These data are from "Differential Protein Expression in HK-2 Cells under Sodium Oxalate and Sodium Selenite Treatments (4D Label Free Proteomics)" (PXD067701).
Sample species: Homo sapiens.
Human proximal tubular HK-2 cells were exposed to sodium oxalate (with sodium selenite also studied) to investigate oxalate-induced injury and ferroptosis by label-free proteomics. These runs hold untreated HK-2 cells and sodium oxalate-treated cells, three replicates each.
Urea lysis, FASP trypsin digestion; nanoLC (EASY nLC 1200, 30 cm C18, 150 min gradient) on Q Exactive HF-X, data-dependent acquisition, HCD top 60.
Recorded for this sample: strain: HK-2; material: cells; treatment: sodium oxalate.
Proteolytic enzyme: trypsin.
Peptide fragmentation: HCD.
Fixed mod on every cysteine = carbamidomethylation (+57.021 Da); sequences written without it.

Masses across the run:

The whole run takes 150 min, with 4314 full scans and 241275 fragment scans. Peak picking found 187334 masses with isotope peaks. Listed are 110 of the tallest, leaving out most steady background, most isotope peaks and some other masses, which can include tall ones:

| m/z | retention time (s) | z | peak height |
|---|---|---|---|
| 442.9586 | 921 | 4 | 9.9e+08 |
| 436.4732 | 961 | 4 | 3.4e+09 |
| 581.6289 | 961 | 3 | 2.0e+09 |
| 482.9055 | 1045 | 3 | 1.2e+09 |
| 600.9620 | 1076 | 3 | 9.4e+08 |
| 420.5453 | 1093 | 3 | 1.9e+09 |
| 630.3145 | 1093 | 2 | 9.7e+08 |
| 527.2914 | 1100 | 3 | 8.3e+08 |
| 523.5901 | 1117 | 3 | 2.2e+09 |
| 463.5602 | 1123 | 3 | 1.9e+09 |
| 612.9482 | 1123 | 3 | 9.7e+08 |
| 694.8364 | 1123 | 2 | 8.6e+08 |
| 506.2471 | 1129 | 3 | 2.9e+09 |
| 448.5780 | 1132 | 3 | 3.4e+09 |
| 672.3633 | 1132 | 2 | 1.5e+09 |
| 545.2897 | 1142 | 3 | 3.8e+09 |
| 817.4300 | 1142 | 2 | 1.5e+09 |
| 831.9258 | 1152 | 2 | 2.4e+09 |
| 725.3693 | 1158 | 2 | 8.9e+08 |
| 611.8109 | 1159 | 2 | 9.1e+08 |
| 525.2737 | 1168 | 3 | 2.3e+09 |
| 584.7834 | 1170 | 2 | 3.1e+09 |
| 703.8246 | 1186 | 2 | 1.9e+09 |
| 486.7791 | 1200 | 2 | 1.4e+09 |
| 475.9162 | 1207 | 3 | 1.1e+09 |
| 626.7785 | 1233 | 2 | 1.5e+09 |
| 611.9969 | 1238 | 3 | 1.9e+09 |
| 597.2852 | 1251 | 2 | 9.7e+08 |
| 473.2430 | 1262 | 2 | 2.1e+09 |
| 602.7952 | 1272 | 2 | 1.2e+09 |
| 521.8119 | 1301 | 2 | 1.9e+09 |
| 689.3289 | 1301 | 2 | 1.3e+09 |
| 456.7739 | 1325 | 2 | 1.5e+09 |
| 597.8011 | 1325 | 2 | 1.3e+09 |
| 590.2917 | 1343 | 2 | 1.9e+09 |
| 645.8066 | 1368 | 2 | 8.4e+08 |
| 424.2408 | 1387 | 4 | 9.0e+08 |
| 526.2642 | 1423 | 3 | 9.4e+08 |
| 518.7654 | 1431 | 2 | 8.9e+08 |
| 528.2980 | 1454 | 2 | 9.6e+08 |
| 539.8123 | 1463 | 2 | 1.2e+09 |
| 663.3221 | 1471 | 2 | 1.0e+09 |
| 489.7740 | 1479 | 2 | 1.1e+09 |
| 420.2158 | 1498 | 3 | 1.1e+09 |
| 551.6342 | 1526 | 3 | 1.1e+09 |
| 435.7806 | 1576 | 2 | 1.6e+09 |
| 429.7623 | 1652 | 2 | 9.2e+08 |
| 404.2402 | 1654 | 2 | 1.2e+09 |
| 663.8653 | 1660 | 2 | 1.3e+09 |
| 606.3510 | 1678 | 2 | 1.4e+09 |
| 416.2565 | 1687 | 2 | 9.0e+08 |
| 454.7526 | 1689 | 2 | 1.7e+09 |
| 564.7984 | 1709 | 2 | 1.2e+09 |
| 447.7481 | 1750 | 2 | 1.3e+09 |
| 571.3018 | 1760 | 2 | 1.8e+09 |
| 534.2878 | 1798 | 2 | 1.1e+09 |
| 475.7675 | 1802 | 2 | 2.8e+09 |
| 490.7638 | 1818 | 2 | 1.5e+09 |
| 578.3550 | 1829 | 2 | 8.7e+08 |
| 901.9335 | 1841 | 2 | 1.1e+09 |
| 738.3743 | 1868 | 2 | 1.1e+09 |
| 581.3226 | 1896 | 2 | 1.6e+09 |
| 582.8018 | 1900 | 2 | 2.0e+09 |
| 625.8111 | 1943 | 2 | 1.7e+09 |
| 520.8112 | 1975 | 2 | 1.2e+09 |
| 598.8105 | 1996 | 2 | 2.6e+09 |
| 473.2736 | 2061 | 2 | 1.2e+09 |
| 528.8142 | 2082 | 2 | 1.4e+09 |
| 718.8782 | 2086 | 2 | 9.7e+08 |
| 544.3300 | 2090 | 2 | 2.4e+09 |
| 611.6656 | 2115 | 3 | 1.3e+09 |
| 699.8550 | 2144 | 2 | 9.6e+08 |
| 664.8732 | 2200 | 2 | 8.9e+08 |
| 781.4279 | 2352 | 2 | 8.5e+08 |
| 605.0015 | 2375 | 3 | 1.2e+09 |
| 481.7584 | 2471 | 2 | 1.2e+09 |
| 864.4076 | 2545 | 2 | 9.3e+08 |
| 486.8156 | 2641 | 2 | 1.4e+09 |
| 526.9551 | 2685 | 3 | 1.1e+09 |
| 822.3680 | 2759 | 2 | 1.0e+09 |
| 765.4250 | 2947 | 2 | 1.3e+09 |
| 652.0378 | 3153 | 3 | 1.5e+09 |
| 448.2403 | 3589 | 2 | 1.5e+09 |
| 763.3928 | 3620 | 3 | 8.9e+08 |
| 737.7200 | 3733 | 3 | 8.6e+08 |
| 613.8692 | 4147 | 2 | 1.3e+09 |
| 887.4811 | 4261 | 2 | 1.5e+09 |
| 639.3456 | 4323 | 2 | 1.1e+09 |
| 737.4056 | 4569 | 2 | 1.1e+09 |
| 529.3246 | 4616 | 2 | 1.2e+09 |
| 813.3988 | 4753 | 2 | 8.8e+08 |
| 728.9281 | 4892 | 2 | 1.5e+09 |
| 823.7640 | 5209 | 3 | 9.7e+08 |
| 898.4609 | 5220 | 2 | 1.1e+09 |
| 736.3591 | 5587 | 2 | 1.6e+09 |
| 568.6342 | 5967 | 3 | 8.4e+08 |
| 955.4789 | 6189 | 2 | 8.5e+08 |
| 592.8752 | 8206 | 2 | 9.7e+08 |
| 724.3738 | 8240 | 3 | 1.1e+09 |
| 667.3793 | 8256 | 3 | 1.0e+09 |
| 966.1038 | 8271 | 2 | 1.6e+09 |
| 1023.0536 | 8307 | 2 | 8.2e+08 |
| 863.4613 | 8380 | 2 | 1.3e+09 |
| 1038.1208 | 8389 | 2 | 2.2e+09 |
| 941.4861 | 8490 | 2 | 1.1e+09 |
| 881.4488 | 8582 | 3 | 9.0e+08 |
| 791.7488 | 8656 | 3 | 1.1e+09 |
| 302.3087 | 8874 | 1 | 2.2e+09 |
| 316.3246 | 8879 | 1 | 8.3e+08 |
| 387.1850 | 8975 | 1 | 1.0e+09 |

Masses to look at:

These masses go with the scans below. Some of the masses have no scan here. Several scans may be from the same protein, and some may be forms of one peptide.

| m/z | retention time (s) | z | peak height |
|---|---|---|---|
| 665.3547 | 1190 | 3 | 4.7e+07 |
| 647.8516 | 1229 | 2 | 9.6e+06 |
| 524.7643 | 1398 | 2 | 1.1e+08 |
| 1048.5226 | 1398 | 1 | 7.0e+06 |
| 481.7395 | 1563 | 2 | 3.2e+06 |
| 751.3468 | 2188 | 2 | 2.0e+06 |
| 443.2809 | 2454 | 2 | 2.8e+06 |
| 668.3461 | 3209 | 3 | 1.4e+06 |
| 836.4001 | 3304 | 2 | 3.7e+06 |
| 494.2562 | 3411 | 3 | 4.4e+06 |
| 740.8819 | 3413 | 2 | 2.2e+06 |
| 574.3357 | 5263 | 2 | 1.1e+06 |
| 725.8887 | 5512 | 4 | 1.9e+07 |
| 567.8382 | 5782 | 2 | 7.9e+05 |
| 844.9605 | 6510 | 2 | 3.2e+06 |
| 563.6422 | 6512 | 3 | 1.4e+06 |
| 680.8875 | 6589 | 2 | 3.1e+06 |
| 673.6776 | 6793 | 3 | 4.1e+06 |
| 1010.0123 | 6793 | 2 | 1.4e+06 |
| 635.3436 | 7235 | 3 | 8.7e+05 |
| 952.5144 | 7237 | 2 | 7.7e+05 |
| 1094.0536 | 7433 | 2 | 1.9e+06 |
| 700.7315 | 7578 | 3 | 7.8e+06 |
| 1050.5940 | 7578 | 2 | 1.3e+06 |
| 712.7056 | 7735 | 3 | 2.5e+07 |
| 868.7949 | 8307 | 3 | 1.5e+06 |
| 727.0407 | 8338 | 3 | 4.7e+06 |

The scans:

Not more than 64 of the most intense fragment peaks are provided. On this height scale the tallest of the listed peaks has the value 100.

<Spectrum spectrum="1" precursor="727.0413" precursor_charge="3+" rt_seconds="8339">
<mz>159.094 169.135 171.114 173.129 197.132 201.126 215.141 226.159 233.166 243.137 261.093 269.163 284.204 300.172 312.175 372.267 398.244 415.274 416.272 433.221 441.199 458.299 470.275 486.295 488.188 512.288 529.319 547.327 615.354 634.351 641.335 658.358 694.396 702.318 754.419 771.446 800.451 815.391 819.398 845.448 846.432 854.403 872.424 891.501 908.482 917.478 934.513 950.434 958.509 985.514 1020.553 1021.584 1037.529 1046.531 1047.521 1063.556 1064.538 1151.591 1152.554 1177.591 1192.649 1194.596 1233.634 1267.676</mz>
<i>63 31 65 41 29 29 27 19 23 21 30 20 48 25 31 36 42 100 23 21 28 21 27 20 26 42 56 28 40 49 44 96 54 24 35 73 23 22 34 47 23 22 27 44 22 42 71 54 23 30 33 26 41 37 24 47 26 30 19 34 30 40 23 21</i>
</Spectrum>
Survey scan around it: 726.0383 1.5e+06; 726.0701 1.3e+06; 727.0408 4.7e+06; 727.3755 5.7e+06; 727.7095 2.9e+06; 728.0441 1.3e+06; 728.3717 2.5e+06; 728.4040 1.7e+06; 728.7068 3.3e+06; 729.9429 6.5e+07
Call: GIIWGEDTLMEYLENPK[Carbamyl]K
Confidence in the match: fairly confident
Could also be: none in contention
Protein: Cytochrome c (CYCS, P99999)
Fragment matches:
immonium W 159.09
b2 171.11
int TL-H2O 197.13
int TL 215.14
int LE 243.14
int ME 261.09
int PK[Carbamyl] 269.16
b3 284.20
y3-NH3 398.24
y3 415.27
b4 470.28
int WGED 488.19
y4-NH3 512.29
y4 529.32
y5-NH3 641.34
y5 658.36
y6-NH3 754.42
y6 771.45
b8-H2O 854.40
b8 872.42
y7-NH3 917.48
y7 934.51
b9 985.51
y8-NH3 1046.53
y8 1063.56
y9 1194.60

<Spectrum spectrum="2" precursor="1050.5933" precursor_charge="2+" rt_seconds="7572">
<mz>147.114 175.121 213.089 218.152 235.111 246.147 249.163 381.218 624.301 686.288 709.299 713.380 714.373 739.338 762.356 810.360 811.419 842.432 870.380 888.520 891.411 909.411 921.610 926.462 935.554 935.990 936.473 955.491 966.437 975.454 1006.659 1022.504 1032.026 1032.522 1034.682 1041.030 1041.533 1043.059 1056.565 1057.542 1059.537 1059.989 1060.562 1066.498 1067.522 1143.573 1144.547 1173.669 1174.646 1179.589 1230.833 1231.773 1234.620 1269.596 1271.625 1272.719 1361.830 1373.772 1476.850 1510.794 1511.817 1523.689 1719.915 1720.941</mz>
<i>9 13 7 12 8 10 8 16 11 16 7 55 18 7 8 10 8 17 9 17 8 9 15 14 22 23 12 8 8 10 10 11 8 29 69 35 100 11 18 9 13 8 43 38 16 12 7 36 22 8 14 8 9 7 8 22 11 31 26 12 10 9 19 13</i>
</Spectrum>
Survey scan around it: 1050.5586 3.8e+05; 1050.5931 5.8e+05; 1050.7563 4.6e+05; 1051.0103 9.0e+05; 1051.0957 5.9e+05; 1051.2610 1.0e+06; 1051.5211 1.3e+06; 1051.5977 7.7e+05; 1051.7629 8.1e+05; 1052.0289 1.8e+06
Call: RPILQSLLLPVMDQDYAK
Confidence in the match: fairly confident
Could also be: none in contention
Protein: ER membrane protein complex subunit 1 (EMC1, Q8N766)
Fragment matches:
y1 147.11
y2 218.15
y3 381.22
y5 624.30
int PVMDQD 686.29
y6 739.34
y7 870.38
b8 921.61
b9 1034.68
y9 1066.50
y10 1179.59
b12 1361.83
b13 1476.85
b15 1719.92

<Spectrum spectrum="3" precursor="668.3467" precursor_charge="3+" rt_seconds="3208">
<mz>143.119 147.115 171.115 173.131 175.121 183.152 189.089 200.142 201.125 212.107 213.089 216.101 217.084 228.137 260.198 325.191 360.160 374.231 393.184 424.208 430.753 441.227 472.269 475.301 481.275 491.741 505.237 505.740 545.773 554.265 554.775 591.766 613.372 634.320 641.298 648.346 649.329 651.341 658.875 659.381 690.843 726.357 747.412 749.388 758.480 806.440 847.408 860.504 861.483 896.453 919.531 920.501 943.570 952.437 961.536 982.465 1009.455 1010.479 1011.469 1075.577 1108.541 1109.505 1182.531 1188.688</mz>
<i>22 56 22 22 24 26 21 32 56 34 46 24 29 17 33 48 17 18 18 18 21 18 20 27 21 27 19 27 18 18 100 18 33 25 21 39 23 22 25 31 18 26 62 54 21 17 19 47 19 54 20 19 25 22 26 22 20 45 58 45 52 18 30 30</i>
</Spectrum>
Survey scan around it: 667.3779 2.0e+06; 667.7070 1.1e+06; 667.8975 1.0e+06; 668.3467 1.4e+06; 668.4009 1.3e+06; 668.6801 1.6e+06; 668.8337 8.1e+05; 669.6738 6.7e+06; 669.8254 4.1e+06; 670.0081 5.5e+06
Call: NPNLLAVVTESTDAHHER
Confidence in the match: fairly confident
Could also be: none in contention
Protein: ER membrane protein complex subunit 1 (EMC1, Q8N766)
Fragment matches:
y1 175.12
b2 212.11
y3 441.23
y10++ 591.77
y11++ 641.30
y5 649.33
y12++ 690.84
y13++ 726.36
y16++ 896.45
y8 952.44
y10 1182.53

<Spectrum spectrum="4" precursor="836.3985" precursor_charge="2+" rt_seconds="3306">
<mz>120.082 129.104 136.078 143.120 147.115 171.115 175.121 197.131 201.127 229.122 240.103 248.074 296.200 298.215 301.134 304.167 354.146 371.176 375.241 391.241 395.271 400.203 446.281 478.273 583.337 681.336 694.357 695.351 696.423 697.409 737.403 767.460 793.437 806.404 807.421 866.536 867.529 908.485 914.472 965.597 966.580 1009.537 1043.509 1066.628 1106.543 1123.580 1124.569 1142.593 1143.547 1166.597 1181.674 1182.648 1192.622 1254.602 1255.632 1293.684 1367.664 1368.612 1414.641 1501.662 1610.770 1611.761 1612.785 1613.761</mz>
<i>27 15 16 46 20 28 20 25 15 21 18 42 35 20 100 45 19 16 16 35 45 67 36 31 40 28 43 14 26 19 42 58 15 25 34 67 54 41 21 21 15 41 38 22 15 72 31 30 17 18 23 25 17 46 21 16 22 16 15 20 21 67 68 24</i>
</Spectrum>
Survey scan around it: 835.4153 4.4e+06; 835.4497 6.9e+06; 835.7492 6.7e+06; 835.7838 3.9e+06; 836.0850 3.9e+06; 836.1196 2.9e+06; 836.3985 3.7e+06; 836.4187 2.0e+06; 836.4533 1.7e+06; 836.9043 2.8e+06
Call: GISCMNTTLSESPFK
Confidence in the match: confident
Could also be: none in contention
Protein: Inorganic pyrophosphatase (PPA1, Q15181)
Fragment matches:
immonium F 120.08
y1-H2O 129.10
a2 143.12
y1 147.12
b2 171.12
y3 391.24
y4 478.27
y6 694.36
y7 807.42
y8 908.49
y9 1009.54
y10-NH3 1106.54
y10 1123.58
y11 1254.60
y12 1414.64
y13 1501.66
Another precursor seems to contribute: QQNCQGGFSSTQDTVVALHALSR, charge 3, m/z 835.41; its peaks: y1 175.12, y3 375.24, y4 446.28, y5 583.34, y6 696.42, y7 767.46, y8 866.54, y9 965.60, y11 1181.67

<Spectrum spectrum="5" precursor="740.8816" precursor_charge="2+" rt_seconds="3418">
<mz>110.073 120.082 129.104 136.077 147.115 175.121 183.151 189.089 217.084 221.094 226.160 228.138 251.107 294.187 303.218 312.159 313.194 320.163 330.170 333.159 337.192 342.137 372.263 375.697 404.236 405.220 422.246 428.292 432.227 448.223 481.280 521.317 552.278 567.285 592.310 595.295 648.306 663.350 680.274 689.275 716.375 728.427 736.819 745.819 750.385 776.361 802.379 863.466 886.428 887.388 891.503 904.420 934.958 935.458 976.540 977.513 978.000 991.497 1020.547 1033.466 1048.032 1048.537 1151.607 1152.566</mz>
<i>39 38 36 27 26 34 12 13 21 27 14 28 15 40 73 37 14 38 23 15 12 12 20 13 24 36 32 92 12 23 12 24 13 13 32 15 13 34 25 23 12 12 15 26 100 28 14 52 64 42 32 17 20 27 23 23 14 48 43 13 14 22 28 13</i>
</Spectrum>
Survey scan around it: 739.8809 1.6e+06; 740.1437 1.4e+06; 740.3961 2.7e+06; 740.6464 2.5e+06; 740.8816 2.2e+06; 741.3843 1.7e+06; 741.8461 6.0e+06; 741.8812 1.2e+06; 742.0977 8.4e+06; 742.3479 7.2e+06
Call: DTLMEYLENPKK
Confidence in the match: confident
Could also be: none in contention
Protein: Cytochrome c (CYCS, P99999)
Fragment matches:
y1-H2O 129.10
immonium Y 136.08
y1 147.12
a2 189.09
b2 217.08
b3-H2O 312.16
b3 330.17
y3 372.26
y9-H2O++ 567.29
y7 891.50
y8 1020.55

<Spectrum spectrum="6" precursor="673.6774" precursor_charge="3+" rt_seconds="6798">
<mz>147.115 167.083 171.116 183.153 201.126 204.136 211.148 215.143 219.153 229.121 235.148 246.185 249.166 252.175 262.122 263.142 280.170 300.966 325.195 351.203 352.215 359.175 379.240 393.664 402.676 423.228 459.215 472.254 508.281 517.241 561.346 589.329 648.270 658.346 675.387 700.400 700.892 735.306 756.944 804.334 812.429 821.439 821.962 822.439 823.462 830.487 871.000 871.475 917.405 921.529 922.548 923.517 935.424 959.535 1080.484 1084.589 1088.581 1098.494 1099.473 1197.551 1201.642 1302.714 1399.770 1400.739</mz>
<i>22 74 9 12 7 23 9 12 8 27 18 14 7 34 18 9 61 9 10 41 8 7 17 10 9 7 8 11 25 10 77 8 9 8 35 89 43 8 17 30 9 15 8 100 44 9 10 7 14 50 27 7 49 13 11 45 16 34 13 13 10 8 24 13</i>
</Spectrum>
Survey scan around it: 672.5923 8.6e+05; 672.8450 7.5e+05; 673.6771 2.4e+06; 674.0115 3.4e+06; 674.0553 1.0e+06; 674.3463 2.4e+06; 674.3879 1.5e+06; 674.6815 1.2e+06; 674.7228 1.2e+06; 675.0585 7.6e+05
Call: DKESGMSSLYVFNPIFGK
Confidence in the match: confident
Could also be: none in contention
Protein: ER membrane protein complex subunit 1 (EMC1, Q8N766)
Fragment matches:
y1 147.12
int SL 201.13
y2 204.14
int YV-CO 235.15
int FN 262.12
int YV 263.14
y3 351.20
int FNP 359.18
b9-H2O++ 459.22
y5 561.35
b6 648.27
y6 675.39
b7 735.31
b8-H2O 804.33
b9-H2O 917.41
y8 921.53
b9 935.42
b10-H2O 1080.48
y9 1084.59
b10 1098.49
b11 1197.55

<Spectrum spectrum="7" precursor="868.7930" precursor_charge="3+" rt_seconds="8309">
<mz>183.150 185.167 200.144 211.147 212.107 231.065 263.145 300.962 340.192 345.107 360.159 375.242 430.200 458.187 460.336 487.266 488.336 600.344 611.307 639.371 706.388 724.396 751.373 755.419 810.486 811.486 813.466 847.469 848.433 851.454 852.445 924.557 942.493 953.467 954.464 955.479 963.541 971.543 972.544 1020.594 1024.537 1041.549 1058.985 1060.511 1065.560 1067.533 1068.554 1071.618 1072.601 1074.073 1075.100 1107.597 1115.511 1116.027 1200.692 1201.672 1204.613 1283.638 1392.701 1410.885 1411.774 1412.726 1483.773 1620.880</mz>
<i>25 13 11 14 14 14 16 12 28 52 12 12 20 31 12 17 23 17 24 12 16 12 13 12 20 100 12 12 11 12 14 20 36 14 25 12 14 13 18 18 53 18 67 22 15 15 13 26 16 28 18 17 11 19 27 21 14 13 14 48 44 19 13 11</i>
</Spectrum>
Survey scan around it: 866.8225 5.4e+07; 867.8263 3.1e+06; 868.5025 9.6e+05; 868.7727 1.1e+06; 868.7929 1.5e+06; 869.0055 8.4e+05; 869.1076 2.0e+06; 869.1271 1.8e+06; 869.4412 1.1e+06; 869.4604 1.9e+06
Call: DDNLVSQLVHSLNQVSTDHIELK
Confidence in the match: fairly confident
Could also be: none in contention
Protein: Nipped-B-like protein (NIPBL, Q6KC79)
Fragment matches:
b2 231.07
b3 345.11
b4 458.19
y5 639.37
y15-H2O++ 851.45
y8 942.49
y18++ 1024.54
y9 1041.55
y19-NH3++ 1065.56
y19++ 1074.07
y11 1283.64
y13 1483.77

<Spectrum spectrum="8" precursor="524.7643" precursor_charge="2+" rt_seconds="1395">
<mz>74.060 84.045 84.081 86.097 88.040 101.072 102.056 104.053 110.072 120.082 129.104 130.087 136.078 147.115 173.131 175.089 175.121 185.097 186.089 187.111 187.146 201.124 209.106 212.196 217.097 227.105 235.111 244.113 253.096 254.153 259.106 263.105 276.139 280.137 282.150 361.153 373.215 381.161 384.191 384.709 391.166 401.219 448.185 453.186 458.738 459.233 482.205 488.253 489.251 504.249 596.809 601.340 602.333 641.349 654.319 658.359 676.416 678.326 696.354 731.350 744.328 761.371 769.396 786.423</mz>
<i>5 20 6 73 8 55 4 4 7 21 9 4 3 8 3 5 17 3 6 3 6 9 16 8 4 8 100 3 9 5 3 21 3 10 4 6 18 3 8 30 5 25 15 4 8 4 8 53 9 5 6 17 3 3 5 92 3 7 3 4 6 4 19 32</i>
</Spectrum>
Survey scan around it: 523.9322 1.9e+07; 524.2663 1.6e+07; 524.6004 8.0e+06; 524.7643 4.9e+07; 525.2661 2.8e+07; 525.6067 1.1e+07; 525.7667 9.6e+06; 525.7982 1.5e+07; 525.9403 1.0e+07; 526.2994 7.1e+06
Call: DFQGISPER
Confidence in the match: confident
Could also be: none in contention
Protein: Dolichyl-diphosphooligosaccharide--protein glycosyltransferase subunit DAD1 (DAD1, P61803)
Fragment matches:
immonium E-H2O 84.05
immonium L/I 86.10
a1 88.04
immonium Q 101.07
immonium E 102.06
immonium F 120.08
int IS-CO 173.13
y1 175.12
int QG 186.09
int IS 201.12
int PE 227.11
a2 235.11
b2 263.11
int FQ 276.14
y3-NH3 384.19
y7-H2O++ 384.71
b3 391.17
y3 401.22
b4 448.19
y8-NH3++ 458.74
y4 488.25
y5 601.34
y6 658.36
y7-NH3 769.40
y7 786.42

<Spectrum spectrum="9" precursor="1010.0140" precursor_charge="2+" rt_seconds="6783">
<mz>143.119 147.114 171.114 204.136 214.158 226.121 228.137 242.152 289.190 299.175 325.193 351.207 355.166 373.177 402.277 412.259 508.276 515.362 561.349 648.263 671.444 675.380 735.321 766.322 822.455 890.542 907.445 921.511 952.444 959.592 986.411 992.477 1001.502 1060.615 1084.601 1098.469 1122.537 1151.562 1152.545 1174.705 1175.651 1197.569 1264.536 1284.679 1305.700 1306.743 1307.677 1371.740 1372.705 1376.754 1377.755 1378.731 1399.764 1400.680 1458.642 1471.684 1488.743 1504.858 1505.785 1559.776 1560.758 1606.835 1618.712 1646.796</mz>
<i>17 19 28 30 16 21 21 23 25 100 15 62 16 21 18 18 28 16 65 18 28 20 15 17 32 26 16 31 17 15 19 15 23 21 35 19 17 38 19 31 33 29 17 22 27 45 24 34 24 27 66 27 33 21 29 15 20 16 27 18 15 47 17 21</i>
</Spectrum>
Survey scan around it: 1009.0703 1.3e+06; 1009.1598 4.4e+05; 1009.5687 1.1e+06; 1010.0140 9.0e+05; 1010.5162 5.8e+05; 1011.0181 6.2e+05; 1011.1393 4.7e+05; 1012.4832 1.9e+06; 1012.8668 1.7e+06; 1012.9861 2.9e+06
The same neutral mass as scan 6, in a different charge state and at about the same time. Recurring here: that scan's b11, y1, y2, y3, y5, y6, y8 and y9.
Call: DKESGMSSLYVFNPIFGK
Confidence in the match: confident
Could also be: none in contention
Protein: ER membrane protein complex subunit 1 (EMC1, Q8N766)
Fragment matches:
y1 147.11
y2 204.14
b2-H2O 226.12
y3 351.21
b3-H2O 355.17
b3 373.18
y5 561.35
b6 648.26
y6 675.38
y7 822.46
y8 921.51
parent-NH3++ 1001.50
y9 1084.60
b10 1098.47
b11 1197.57
y11 1284.68
y12 1371.74
b13 1458.64
y14 1559.78
y15 1646.80
Another precursor seems to contribute: AVQLTQAMDTSTVGVLLAAK, charge 2, m/z 1009.07; its peaks: b2 171.11, y3 289.19, b3 299.18, b4 412.26, y5 515.36, y7 671.44, y14 1376.75

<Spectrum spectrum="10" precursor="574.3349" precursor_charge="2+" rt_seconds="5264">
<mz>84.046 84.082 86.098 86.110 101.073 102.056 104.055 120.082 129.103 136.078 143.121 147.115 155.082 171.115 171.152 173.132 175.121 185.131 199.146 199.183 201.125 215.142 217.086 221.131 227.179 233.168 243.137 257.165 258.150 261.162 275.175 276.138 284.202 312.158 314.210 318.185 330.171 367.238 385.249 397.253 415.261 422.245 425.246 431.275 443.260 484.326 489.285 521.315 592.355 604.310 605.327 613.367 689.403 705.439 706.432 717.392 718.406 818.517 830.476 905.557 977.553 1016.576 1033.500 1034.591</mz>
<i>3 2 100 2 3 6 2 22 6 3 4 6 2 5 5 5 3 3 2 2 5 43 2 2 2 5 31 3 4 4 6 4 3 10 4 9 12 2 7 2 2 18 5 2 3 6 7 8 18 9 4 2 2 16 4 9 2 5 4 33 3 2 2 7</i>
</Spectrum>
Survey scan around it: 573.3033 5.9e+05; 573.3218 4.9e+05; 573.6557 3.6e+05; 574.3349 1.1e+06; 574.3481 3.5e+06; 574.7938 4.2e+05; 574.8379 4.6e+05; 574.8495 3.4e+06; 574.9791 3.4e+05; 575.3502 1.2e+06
Call: GIFLIDGVTGR
Confidence in the match: leaning
Could also be: none in contention
Protein: ER membrane protein complex subunit 1 (EMC1, Q8N766), if the peptide is right
Fragment matches:
immonium L/I 86.10
immonium F 120.08
a2 143.12
b2 171.12
y1 175.12
int GVT 258.15
b3 318.19
b4 431.28
y5 489.29
y6 604.31
y7 717.39
y8 830.48
y9 977.55

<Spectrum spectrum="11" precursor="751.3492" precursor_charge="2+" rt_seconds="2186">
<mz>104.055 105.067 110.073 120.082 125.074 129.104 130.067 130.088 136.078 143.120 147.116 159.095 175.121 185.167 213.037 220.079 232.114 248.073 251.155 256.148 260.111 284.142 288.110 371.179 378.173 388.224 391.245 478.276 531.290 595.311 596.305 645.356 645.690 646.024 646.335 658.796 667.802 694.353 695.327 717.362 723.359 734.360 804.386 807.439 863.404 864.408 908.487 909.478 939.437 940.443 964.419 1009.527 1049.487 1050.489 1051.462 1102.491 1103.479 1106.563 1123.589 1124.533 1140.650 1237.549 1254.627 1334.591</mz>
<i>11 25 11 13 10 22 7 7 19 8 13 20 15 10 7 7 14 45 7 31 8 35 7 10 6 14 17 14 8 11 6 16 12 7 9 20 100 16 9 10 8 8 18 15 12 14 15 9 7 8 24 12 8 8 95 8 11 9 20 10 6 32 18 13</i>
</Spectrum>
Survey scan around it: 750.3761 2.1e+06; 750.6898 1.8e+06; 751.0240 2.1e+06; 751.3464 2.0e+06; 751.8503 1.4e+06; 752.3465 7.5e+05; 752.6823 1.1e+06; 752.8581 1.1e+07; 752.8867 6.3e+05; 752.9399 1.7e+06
Against scan 4, the neutral mass is about 170.10 Da lighter. The peaks in common include that scan's y1, y3, y4, y6, y7, y8, y10 and y11.
Call: SCMNTTLSESPFK
Confidence in the match: confident
Could also be: none in contention
Protein: Inorganic pyrophosphatase (PPA1, Q15181)
Fragment matches:
immonium M 104.06
immonium F 120.08
y1-H2O 129.10
y1-NH3 130.09
y1 147.12
a2 220.08
b2 248.07
y3 391.25
y4 478.28
y6 694.35
y7 807.44
y8 908.49
y10-NH3 1106.56
y10 1123.59
y11 1254.63

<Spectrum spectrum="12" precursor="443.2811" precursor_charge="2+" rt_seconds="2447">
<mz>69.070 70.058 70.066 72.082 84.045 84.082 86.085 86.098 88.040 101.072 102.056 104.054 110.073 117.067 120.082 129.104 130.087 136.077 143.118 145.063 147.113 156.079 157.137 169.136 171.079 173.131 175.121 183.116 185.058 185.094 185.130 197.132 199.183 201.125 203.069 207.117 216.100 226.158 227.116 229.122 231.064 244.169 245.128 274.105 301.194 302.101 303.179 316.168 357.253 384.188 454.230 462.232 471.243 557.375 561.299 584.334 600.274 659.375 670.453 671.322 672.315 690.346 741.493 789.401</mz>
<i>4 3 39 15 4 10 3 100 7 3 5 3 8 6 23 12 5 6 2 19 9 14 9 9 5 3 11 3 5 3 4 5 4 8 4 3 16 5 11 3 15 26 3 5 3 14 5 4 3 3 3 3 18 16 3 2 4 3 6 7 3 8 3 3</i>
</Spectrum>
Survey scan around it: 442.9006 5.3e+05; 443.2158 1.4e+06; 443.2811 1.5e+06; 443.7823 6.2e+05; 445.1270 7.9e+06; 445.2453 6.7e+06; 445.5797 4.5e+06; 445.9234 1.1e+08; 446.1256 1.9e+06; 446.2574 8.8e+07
Call: SGAILSLPK
Confidence in the match: confident
Could also be: none in contention
Protein: ER membrane protein complex subunit 1 (EMC1, Q8N766)
Fragment matches:
immonium P 70.07
immonium K-NH3 84.08
immonium L/I 86.10
a2 117.07
y1-H2O 129.10
y1-NH3 130.09
b2 145.06
y1 147.11
int AI-CO 157.14
int LS-CO 173.13
int LS-H2O 183.12
int AI 185.13
int LS 201.13
b3 216.10
y2-H2O 226.16
y2 244.17
y3 357.25
y5 557.38
y6 670.45
y7 741.49

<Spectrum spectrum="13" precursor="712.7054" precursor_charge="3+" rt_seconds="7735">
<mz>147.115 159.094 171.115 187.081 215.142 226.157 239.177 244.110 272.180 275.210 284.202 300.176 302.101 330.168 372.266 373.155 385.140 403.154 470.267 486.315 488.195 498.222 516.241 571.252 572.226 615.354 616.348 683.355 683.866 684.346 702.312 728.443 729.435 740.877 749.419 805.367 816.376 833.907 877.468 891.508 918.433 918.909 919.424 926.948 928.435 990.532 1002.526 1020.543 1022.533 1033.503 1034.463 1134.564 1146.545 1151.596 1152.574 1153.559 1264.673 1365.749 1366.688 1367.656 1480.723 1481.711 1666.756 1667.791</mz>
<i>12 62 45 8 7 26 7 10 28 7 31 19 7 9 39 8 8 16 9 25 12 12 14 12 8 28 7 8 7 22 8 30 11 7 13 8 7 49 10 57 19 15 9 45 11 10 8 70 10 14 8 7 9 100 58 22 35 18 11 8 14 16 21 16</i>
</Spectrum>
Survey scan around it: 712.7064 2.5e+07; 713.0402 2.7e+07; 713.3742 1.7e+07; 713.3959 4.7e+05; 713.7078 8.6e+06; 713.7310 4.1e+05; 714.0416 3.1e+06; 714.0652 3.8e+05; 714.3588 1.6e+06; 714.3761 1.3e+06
Relative to scan 1, this peptide measures about 43.01 Da lighter. The peaks in common include that scan's b2, b3 and b4. Moved by the same mass: scan 1's y3 to 372.27, y4 to 486.32, y5 to 615.35, y6 to 728.44, y7 to 891.51.
Call: GIIWGEDTLMEYLENPKK
Confidence in the match: confident
Could also be: none in contention
Protein: Cytochrome c (CYCS, P99999)
Fragment matches:
y1 147.12
immonium W 159.09
b2 171.12
int TL 215.14
int PK 226.16
int WG 244.11
y2 275.21
b3 284.20
int GED 302.10
int DTL 330.17
y3 372.27
int WGE 373.16
b4 470.27
y4 486.32
y5 615.35
y11++ 683.36
y6 728.44
y12++ 740.88
y14++ 833.91
y7 891.51
y15-NH3++ 918.43
y15++ 926.95
y8-H2O 1002.53
y8 1020.54
y9-NH3 1134.56
y9 1151.60
y10 1264.67
y11 1365.75
y12 1480.72

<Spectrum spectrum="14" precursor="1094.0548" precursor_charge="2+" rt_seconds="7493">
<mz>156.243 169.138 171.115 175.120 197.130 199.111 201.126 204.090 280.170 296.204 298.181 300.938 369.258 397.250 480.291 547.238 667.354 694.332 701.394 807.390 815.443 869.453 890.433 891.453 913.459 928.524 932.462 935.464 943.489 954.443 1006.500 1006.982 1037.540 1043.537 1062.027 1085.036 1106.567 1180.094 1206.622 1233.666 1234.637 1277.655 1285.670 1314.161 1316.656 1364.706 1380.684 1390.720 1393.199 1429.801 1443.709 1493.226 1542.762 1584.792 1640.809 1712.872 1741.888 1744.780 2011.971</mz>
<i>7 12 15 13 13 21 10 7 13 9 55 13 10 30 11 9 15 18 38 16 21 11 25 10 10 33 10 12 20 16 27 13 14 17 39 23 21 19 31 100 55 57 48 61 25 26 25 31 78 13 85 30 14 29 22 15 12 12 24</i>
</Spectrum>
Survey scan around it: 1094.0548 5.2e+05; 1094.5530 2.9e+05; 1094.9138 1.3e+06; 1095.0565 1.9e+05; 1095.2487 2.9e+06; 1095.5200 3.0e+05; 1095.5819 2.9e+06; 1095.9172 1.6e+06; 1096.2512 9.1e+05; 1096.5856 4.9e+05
Call: unassigned

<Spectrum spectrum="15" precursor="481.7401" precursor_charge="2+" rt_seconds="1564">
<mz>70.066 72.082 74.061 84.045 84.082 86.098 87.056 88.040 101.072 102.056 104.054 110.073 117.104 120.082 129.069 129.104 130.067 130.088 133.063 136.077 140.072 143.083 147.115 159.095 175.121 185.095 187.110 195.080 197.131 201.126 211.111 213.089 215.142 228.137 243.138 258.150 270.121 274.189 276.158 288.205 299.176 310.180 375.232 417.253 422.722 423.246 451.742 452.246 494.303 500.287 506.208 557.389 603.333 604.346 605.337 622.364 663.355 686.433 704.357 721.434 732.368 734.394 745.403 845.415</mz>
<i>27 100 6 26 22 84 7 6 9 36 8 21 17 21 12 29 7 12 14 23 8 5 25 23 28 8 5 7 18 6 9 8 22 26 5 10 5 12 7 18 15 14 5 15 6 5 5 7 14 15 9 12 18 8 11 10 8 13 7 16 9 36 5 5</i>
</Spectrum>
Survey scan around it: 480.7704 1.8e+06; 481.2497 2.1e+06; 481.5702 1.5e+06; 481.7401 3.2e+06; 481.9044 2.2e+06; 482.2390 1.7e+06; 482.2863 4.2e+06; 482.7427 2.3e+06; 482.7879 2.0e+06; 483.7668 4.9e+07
Call: ETEWELR
Confidence in the match: fairly confident
Could also be: none in contention
Protein: ER membrane protein complex subunit 1 (EMC1, Q8N766)
Fragment matches:
immonium T 74.06
immonium E-H2O 84.05
immonium L/I 86.10
a1 102.06
immonium W 159.10
y1 175.12
b2-H2O 213.09
y2 288.21
y3 417.25
y4 603.33
y5 732.37

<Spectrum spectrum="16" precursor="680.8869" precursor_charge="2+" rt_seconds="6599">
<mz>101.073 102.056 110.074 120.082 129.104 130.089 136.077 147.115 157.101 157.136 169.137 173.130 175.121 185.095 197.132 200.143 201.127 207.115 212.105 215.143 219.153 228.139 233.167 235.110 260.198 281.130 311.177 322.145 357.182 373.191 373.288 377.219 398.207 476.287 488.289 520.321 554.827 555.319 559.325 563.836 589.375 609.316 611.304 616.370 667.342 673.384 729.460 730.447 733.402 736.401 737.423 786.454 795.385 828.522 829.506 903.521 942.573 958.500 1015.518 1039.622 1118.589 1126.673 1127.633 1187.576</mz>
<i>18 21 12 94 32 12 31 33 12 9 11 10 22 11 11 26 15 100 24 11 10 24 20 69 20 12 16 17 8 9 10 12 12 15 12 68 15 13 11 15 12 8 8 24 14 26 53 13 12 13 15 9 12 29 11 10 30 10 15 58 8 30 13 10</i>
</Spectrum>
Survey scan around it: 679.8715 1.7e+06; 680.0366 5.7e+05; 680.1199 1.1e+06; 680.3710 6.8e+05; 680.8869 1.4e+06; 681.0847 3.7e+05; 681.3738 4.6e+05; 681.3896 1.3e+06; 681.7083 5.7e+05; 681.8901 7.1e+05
Call: FSSPRLSARPSR
Confidence in the match: fairly confident
Could also be: none in contention
Protein: Transcriptional activator GLI3 (GLI3, P10071)
Fragment matches:
immonium F 120.08
y1 175.12
a2 207.12
b2 235.11
b3 322.15
y9++ 520.32
y10-H2O++ 554.83
y10-NH3++ 555.32
y10++ 563.84
y6 673.38
y8 942.57
y9 1039.62
y10 1126.67

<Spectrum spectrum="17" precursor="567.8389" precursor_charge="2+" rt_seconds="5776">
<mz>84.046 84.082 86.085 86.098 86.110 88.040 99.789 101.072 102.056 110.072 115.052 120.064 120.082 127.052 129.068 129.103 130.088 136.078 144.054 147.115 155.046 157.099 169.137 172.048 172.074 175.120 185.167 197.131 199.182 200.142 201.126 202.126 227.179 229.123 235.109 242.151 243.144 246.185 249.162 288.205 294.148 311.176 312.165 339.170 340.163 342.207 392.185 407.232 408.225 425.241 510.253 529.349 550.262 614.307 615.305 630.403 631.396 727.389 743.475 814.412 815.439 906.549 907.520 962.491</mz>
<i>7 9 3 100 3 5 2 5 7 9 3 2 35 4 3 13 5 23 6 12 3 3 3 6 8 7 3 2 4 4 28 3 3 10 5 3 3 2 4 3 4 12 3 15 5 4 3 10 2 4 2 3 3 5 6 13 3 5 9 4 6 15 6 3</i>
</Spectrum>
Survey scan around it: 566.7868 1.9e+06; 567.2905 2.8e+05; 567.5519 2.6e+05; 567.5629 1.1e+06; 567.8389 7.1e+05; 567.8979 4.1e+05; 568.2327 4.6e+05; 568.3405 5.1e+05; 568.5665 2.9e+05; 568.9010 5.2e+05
Call: DIYLTQILR
Confidence in the match: fairly confident
Could also be: none in contention
Protein: Nipped-B-like protein (NIPBL, Q6KC79)
Fragment matches:
immonium Q-NH3 84.05
immonium L/I 86.10
a1 88.04
immonium Q 101.07
immonium Y 136.08
y1 175.12
a2 201.13
a2 isotope 202.13
b2 229.12
int QI 242.15
y2 288.21
b3 392.19
y4 529.35
y5 630.40
y6 743.48
y7 906.55

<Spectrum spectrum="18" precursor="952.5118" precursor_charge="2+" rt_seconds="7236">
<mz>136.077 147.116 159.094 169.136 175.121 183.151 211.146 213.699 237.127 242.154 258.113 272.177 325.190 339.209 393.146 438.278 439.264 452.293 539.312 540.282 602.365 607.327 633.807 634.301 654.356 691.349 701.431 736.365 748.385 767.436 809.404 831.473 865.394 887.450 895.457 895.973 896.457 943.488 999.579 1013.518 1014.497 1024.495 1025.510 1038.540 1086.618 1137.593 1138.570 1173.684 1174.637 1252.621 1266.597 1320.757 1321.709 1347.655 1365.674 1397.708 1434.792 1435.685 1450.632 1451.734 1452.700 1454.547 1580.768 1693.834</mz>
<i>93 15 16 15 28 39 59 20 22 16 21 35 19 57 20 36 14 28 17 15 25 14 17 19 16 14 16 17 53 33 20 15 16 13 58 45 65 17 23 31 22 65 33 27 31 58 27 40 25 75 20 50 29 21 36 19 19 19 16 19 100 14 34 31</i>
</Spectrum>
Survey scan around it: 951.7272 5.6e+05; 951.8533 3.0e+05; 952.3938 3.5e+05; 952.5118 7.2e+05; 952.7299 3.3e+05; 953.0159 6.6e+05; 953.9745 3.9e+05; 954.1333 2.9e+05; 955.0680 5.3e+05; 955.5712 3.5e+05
Call: IPLQSLDLEFGSGFQPR
Confidence in the match: confident
Could also be: none in contention
Protein: ER membrane protein complex subunit 1 (EMC1, Q8N766)
Fragment matches:
y1 175.12
a2 183.15
b2 211.15
y2 272.18
int PLQ 339.21
b4 452.29
b5 539.31
int PLQSLD 654.36
y6 691.35
y7 748.39
b7 767.44
y16-NH3++ 887.45
y8 895.46
y16++ 895.97
y8 isotope 896.46
parent-H2O++ 943.49
y9 1024.50
y10 1137.59
y11 1252.62
y12-H2O 1347.66
y12 1365.67
y13-NH3 1435.69
y13 1452.70
y14 1580.77
y15 1693.83

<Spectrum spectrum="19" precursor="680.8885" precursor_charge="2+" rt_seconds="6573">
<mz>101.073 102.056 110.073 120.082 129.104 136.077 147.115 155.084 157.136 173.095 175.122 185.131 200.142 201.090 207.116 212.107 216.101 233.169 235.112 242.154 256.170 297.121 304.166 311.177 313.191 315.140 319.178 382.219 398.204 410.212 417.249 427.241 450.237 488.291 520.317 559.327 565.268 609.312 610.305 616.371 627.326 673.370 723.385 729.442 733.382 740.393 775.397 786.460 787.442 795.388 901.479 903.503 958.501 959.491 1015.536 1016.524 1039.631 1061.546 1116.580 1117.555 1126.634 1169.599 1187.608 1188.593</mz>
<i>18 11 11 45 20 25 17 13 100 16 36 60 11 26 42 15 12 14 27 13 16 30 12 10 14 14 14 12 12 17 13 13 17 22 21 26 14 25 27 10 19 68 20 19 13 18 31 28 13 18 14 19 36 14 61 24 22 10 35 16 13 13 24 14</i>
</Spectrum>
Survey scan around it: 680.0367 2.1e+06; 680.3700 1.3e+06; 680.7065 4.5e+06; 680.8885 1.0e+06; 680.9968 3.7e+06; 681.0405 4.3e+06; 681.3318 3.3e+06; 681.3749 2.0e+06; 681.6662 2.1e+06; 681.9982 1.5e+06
The same precursor as scan 16 and at about the same time. Recurring here: that scan's b2, y1, y6, y9 and y9++.
Call: FSSPRLSARPSR
Confidence in the match: fairly confident
Could also be: none in contention
Protein: Transcriptional activator GLI3 (GLI3, P10071)
Fragment matches:
immonium F 120.08
y1 175.12
a2 207.12
b2 235.11
y9++ 520.32
y6 673.37
b7 775.40
y7 786.46
y9 1039.63
y10 1126.63
b11-NH3 1169.60
Another precursor seems to contribute: EANLQALIATGGDINAAIER, charge 3, m/z 680.71; its peaks: b2 201.09, y2 304.17, y3 417.25, y5 559.33, y8 901.48, y9 958.50, y11 1116.58, y12 1187.61

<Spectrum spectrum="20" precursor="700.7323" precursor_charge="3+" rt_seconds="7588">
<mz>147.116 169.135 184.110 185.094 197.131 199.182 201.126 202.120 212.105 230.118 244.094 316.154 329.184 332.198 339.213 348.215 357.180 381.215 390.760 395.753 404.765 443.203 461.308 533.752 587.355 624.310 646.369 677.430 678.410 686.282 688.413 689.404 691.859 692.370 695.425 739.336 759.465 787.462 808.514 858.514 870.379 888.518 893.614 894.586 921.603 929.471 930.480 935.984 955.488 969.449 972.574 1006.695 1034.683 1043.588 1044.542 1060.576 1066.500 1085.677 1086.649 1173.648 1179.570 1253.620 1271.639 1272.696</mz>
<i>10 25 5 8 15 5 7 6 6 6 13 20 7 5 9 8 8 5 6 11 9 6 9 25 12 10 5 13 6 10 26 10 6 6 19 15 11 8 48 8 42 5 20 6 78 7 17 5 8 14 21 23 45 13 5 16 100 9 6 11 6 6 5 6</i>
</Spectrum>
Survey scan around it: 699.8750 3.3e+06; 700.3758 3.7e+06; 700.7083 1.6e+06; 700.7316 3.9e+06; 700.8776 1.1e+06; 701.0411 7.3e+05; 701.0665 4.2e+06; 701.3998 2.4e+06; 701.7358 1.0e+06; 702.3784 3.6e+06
Same neutral mass as scan 2, at another charge and at about the same time. Shared peaks include that scan's b9, y1, y3, y5, y6, y7, y9 and y10.
Call: RPILQSLLLPVMDQDYAK
Confidence in the match: confident
Could also be: none in contention
Protein: ER membrane protein complex subunit 1 (EMC1, Q8N766)
Fragment matches:
y1 147.12
int PV-CO 169.14
int PV 197.13
y2-NH3 201.13
int DQ 244.09
int LQS 329.18
b6-H2O++ 339.21
b6++ 348.22
y3 381.22
b7-H2O++ 395.75
b7++ 404.77
int PVMD 443.20
b8++ 461.31
y9++ 533.75
y5 624.31
b6-H2O 677.43
b6-NH3 678.41
b6 695.43
y6 739.34
b7 808.51
y7 870.38
b8 921.60
y8 969.45
a9 1006.70
b9 1034.68
y9 1066.50
y10 1179.57

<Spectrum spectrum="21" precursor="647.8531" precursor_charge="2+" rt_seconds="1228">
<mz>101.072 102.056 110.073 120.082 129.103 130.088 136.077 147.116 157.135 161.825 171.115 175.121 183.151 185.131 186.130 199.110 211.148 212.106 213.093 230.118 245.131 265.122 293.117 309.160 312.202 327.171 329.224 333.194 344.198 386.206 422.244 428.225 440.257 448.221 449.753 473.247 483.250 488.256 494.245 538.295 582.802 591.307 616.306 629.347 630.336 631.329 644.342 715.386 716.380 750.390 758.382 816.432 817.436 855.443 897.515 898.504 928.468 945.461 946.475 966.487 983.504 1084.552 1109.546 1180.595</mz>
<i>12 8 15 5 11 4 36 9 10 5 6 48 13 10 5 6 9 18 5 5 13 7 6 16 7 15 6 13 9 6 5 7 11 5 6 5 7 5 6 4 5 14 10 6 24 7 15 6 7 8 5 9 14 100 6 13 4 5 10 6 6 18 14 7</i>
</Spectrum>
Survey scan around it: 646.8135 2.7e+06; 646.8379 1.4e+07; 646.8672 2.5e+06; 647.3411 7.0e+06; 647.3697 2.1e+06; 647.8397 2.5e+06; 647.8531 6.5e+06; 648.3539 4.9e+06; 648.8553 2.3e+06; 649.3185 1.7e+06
Call: LPTQPNPVDASR
Confidence in the match: confident
Could also be: none in contention
Protein: ER membrane protein complex subunit 1 (EMC1, Q8N766)
Fragment matches:
immonium Q 101.07
y1 175.12
a2 183.15
b2 211.15
y2-NH3 245.13
int PNP 309.16
int PTQ 327.17
y3 333.19
b4-H2O 422.24
y8++ 428.23
b4 440.26
y4 448.22
y9-H2O++ 483.25
y11++ 591.31
y6 644.34
y7 758.38
y8 855.44
y9 983.50
y10 1084.55

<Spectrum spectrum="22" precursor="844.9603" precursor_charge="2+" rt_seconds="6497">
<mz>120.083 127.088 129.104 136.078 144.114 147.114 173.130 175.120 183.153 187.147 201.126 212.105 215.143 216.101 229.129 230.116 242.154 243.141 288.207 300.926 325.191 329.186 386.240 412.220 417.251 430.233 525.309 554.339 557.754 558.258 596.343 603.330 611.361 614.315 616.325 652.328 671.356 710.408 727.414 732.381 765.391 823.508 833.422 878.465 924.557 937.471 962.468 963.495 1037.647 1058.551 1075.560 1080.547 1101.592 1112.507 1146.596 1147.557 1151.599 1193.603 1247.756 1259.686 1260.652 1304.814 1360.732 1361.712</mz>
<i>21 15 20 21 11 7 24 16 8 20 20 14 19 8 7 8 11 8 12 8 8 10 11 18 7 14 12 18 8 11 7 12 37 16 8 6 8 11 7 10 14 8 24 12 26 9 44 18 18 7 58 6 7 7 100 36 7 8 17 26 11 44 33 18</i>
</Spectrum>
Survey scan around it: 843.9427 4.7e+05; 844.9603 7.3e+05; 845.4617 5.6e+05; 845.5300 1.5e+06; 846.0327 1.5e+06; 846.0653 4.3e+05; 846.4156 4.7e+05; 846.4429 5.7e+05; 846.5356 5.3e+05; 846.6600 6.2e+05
Relative to scan 15, the neutral mass is about 726.44 Da heavier. The peaks in common include scan 15's y1, y2, y3, y4 and y5.
Call: SLQTLALETEWELR
Confidence in the match: confident
Could also be: none in contention
Protein: ER membrane protein complex subunit 1 (EMC1, Q8N766)
Fragment matches:
a2 173.13
y1 175.12
int TL-CO 187.15
b2 201.13
int QT-H2O 212.11
int TL 215.14
int QT 230.12
int LQ 242.15
y2 288.21
b3 329.19
b4-H2O 412.22
y3 417.25
b4 430.23
b5-H2O 525.31
int EWEL 558.26
b6-H2O 596.34
y4 603.33
b7-NH3 710.41
y5 732.38
y6 833.42
y7 962.47
y8 1075.56
y9 1146.60
y10 1259.69
y11 1360.73

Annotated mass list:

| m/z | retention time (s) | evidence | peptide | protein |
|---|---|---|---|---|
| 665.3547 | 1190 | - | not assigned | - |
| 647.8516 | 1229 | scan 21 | LPTQPNPVDASR | EMC1 |
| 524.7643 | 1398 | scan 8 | DFQGISPER | DAD1 |
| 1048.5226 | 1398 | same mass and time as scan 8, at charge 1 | DFQGISPER | DAD1 |
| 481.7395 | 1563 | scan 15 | ETEWELR | EMC1 |
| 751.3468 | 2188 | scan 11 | SCMNTTLSESPFK | PPA1 |
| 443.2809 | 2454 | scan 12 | SGAILSLPK | EMC1 |
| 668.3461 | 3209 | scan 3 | NPNLLAVVTESTDAHHER | EMC1 |
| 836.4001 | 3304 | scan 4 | GISCMNTTLSESPFK | PPA1 |
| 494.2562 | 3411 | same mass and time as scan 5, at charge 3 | DTLMEYLENPKK | CYCS |
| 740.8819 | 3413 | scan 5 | DTLMEYLENPKK | CYCS |
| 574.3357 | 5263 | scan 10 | GIFLIDGVTGR (uncertain) | EMC1, if the peptide is right |
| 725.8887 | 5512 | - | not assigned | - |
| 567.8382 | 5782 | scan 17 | DIYLTQILR | NIPBL |
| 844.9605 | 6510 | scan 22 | SLQTLALETEWELR | EMC1 |
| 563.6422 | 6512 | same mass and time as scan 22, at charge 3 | SLQTLALETEWELR | EMC1 |
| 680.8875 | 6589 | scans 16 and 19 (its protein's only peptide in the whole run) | FSSPRLSARPSR | GLI3 (rests on one peptide) |
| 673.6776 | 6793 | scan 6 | DKESGMSSLYVFNPIFGK | EMC1 |
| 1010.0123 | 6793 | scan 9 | DKESGMSSLYVFNPIFGK | EMC1 |
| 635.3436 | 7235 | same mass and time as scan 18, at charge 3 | IPLQSLDLEFGSGFQPR | EMC1 |
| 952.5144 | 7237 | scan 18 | IPLQSLDLEFGSGFQPR | EMC1 |
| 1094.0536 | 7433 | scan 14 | not assigned | - |
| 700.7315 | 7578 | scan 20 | RPILQSLLLPVMDQDYAK | EMC1 |
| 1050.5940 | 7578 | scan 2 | RPILQSLLLPVMDQDYAK | EMC1 |
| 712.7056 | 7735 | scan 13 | GIIWGEDTLMEYLENPKK | CYCS |
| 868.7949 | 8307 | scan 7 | DDNLVSQLVHSLNQVSTDHIELK | NIPBL |
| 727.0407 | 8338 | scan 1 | GIIWGEDTLMEYLENPK[Carbamyl]K | CYCS |

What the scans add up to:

- Scans 1, 5 and 13: 2 peptides of Cytochrome c (CYCS, P99999). These scans cover residues 57-74 of its 105 residues.
- Scans 2, 3, 6, 9, 12, 15, 18, 20, 21 and 22: 8 peptides of ER membrane protein complex subunit 1 (EMC1, Q8N766). These scans cover residues 244-257, 259-275, 277-288, 593-610, 621-638, 737-754 and 867-875 of its 993 residues. Scan 10 may belong here too.
- Scans 4 and 11: 2 peptides of Inorganic pyrophosphatase (PPA1, Q15181). These scans cover residues 239-253 of its 289 residues.
- Scans 7 and 17: 2 peptides of Nipped-B-like protein (NIPBL, Q6KC79). These scans cover residues 58-80 and 1771-1779 of its 2804 residues.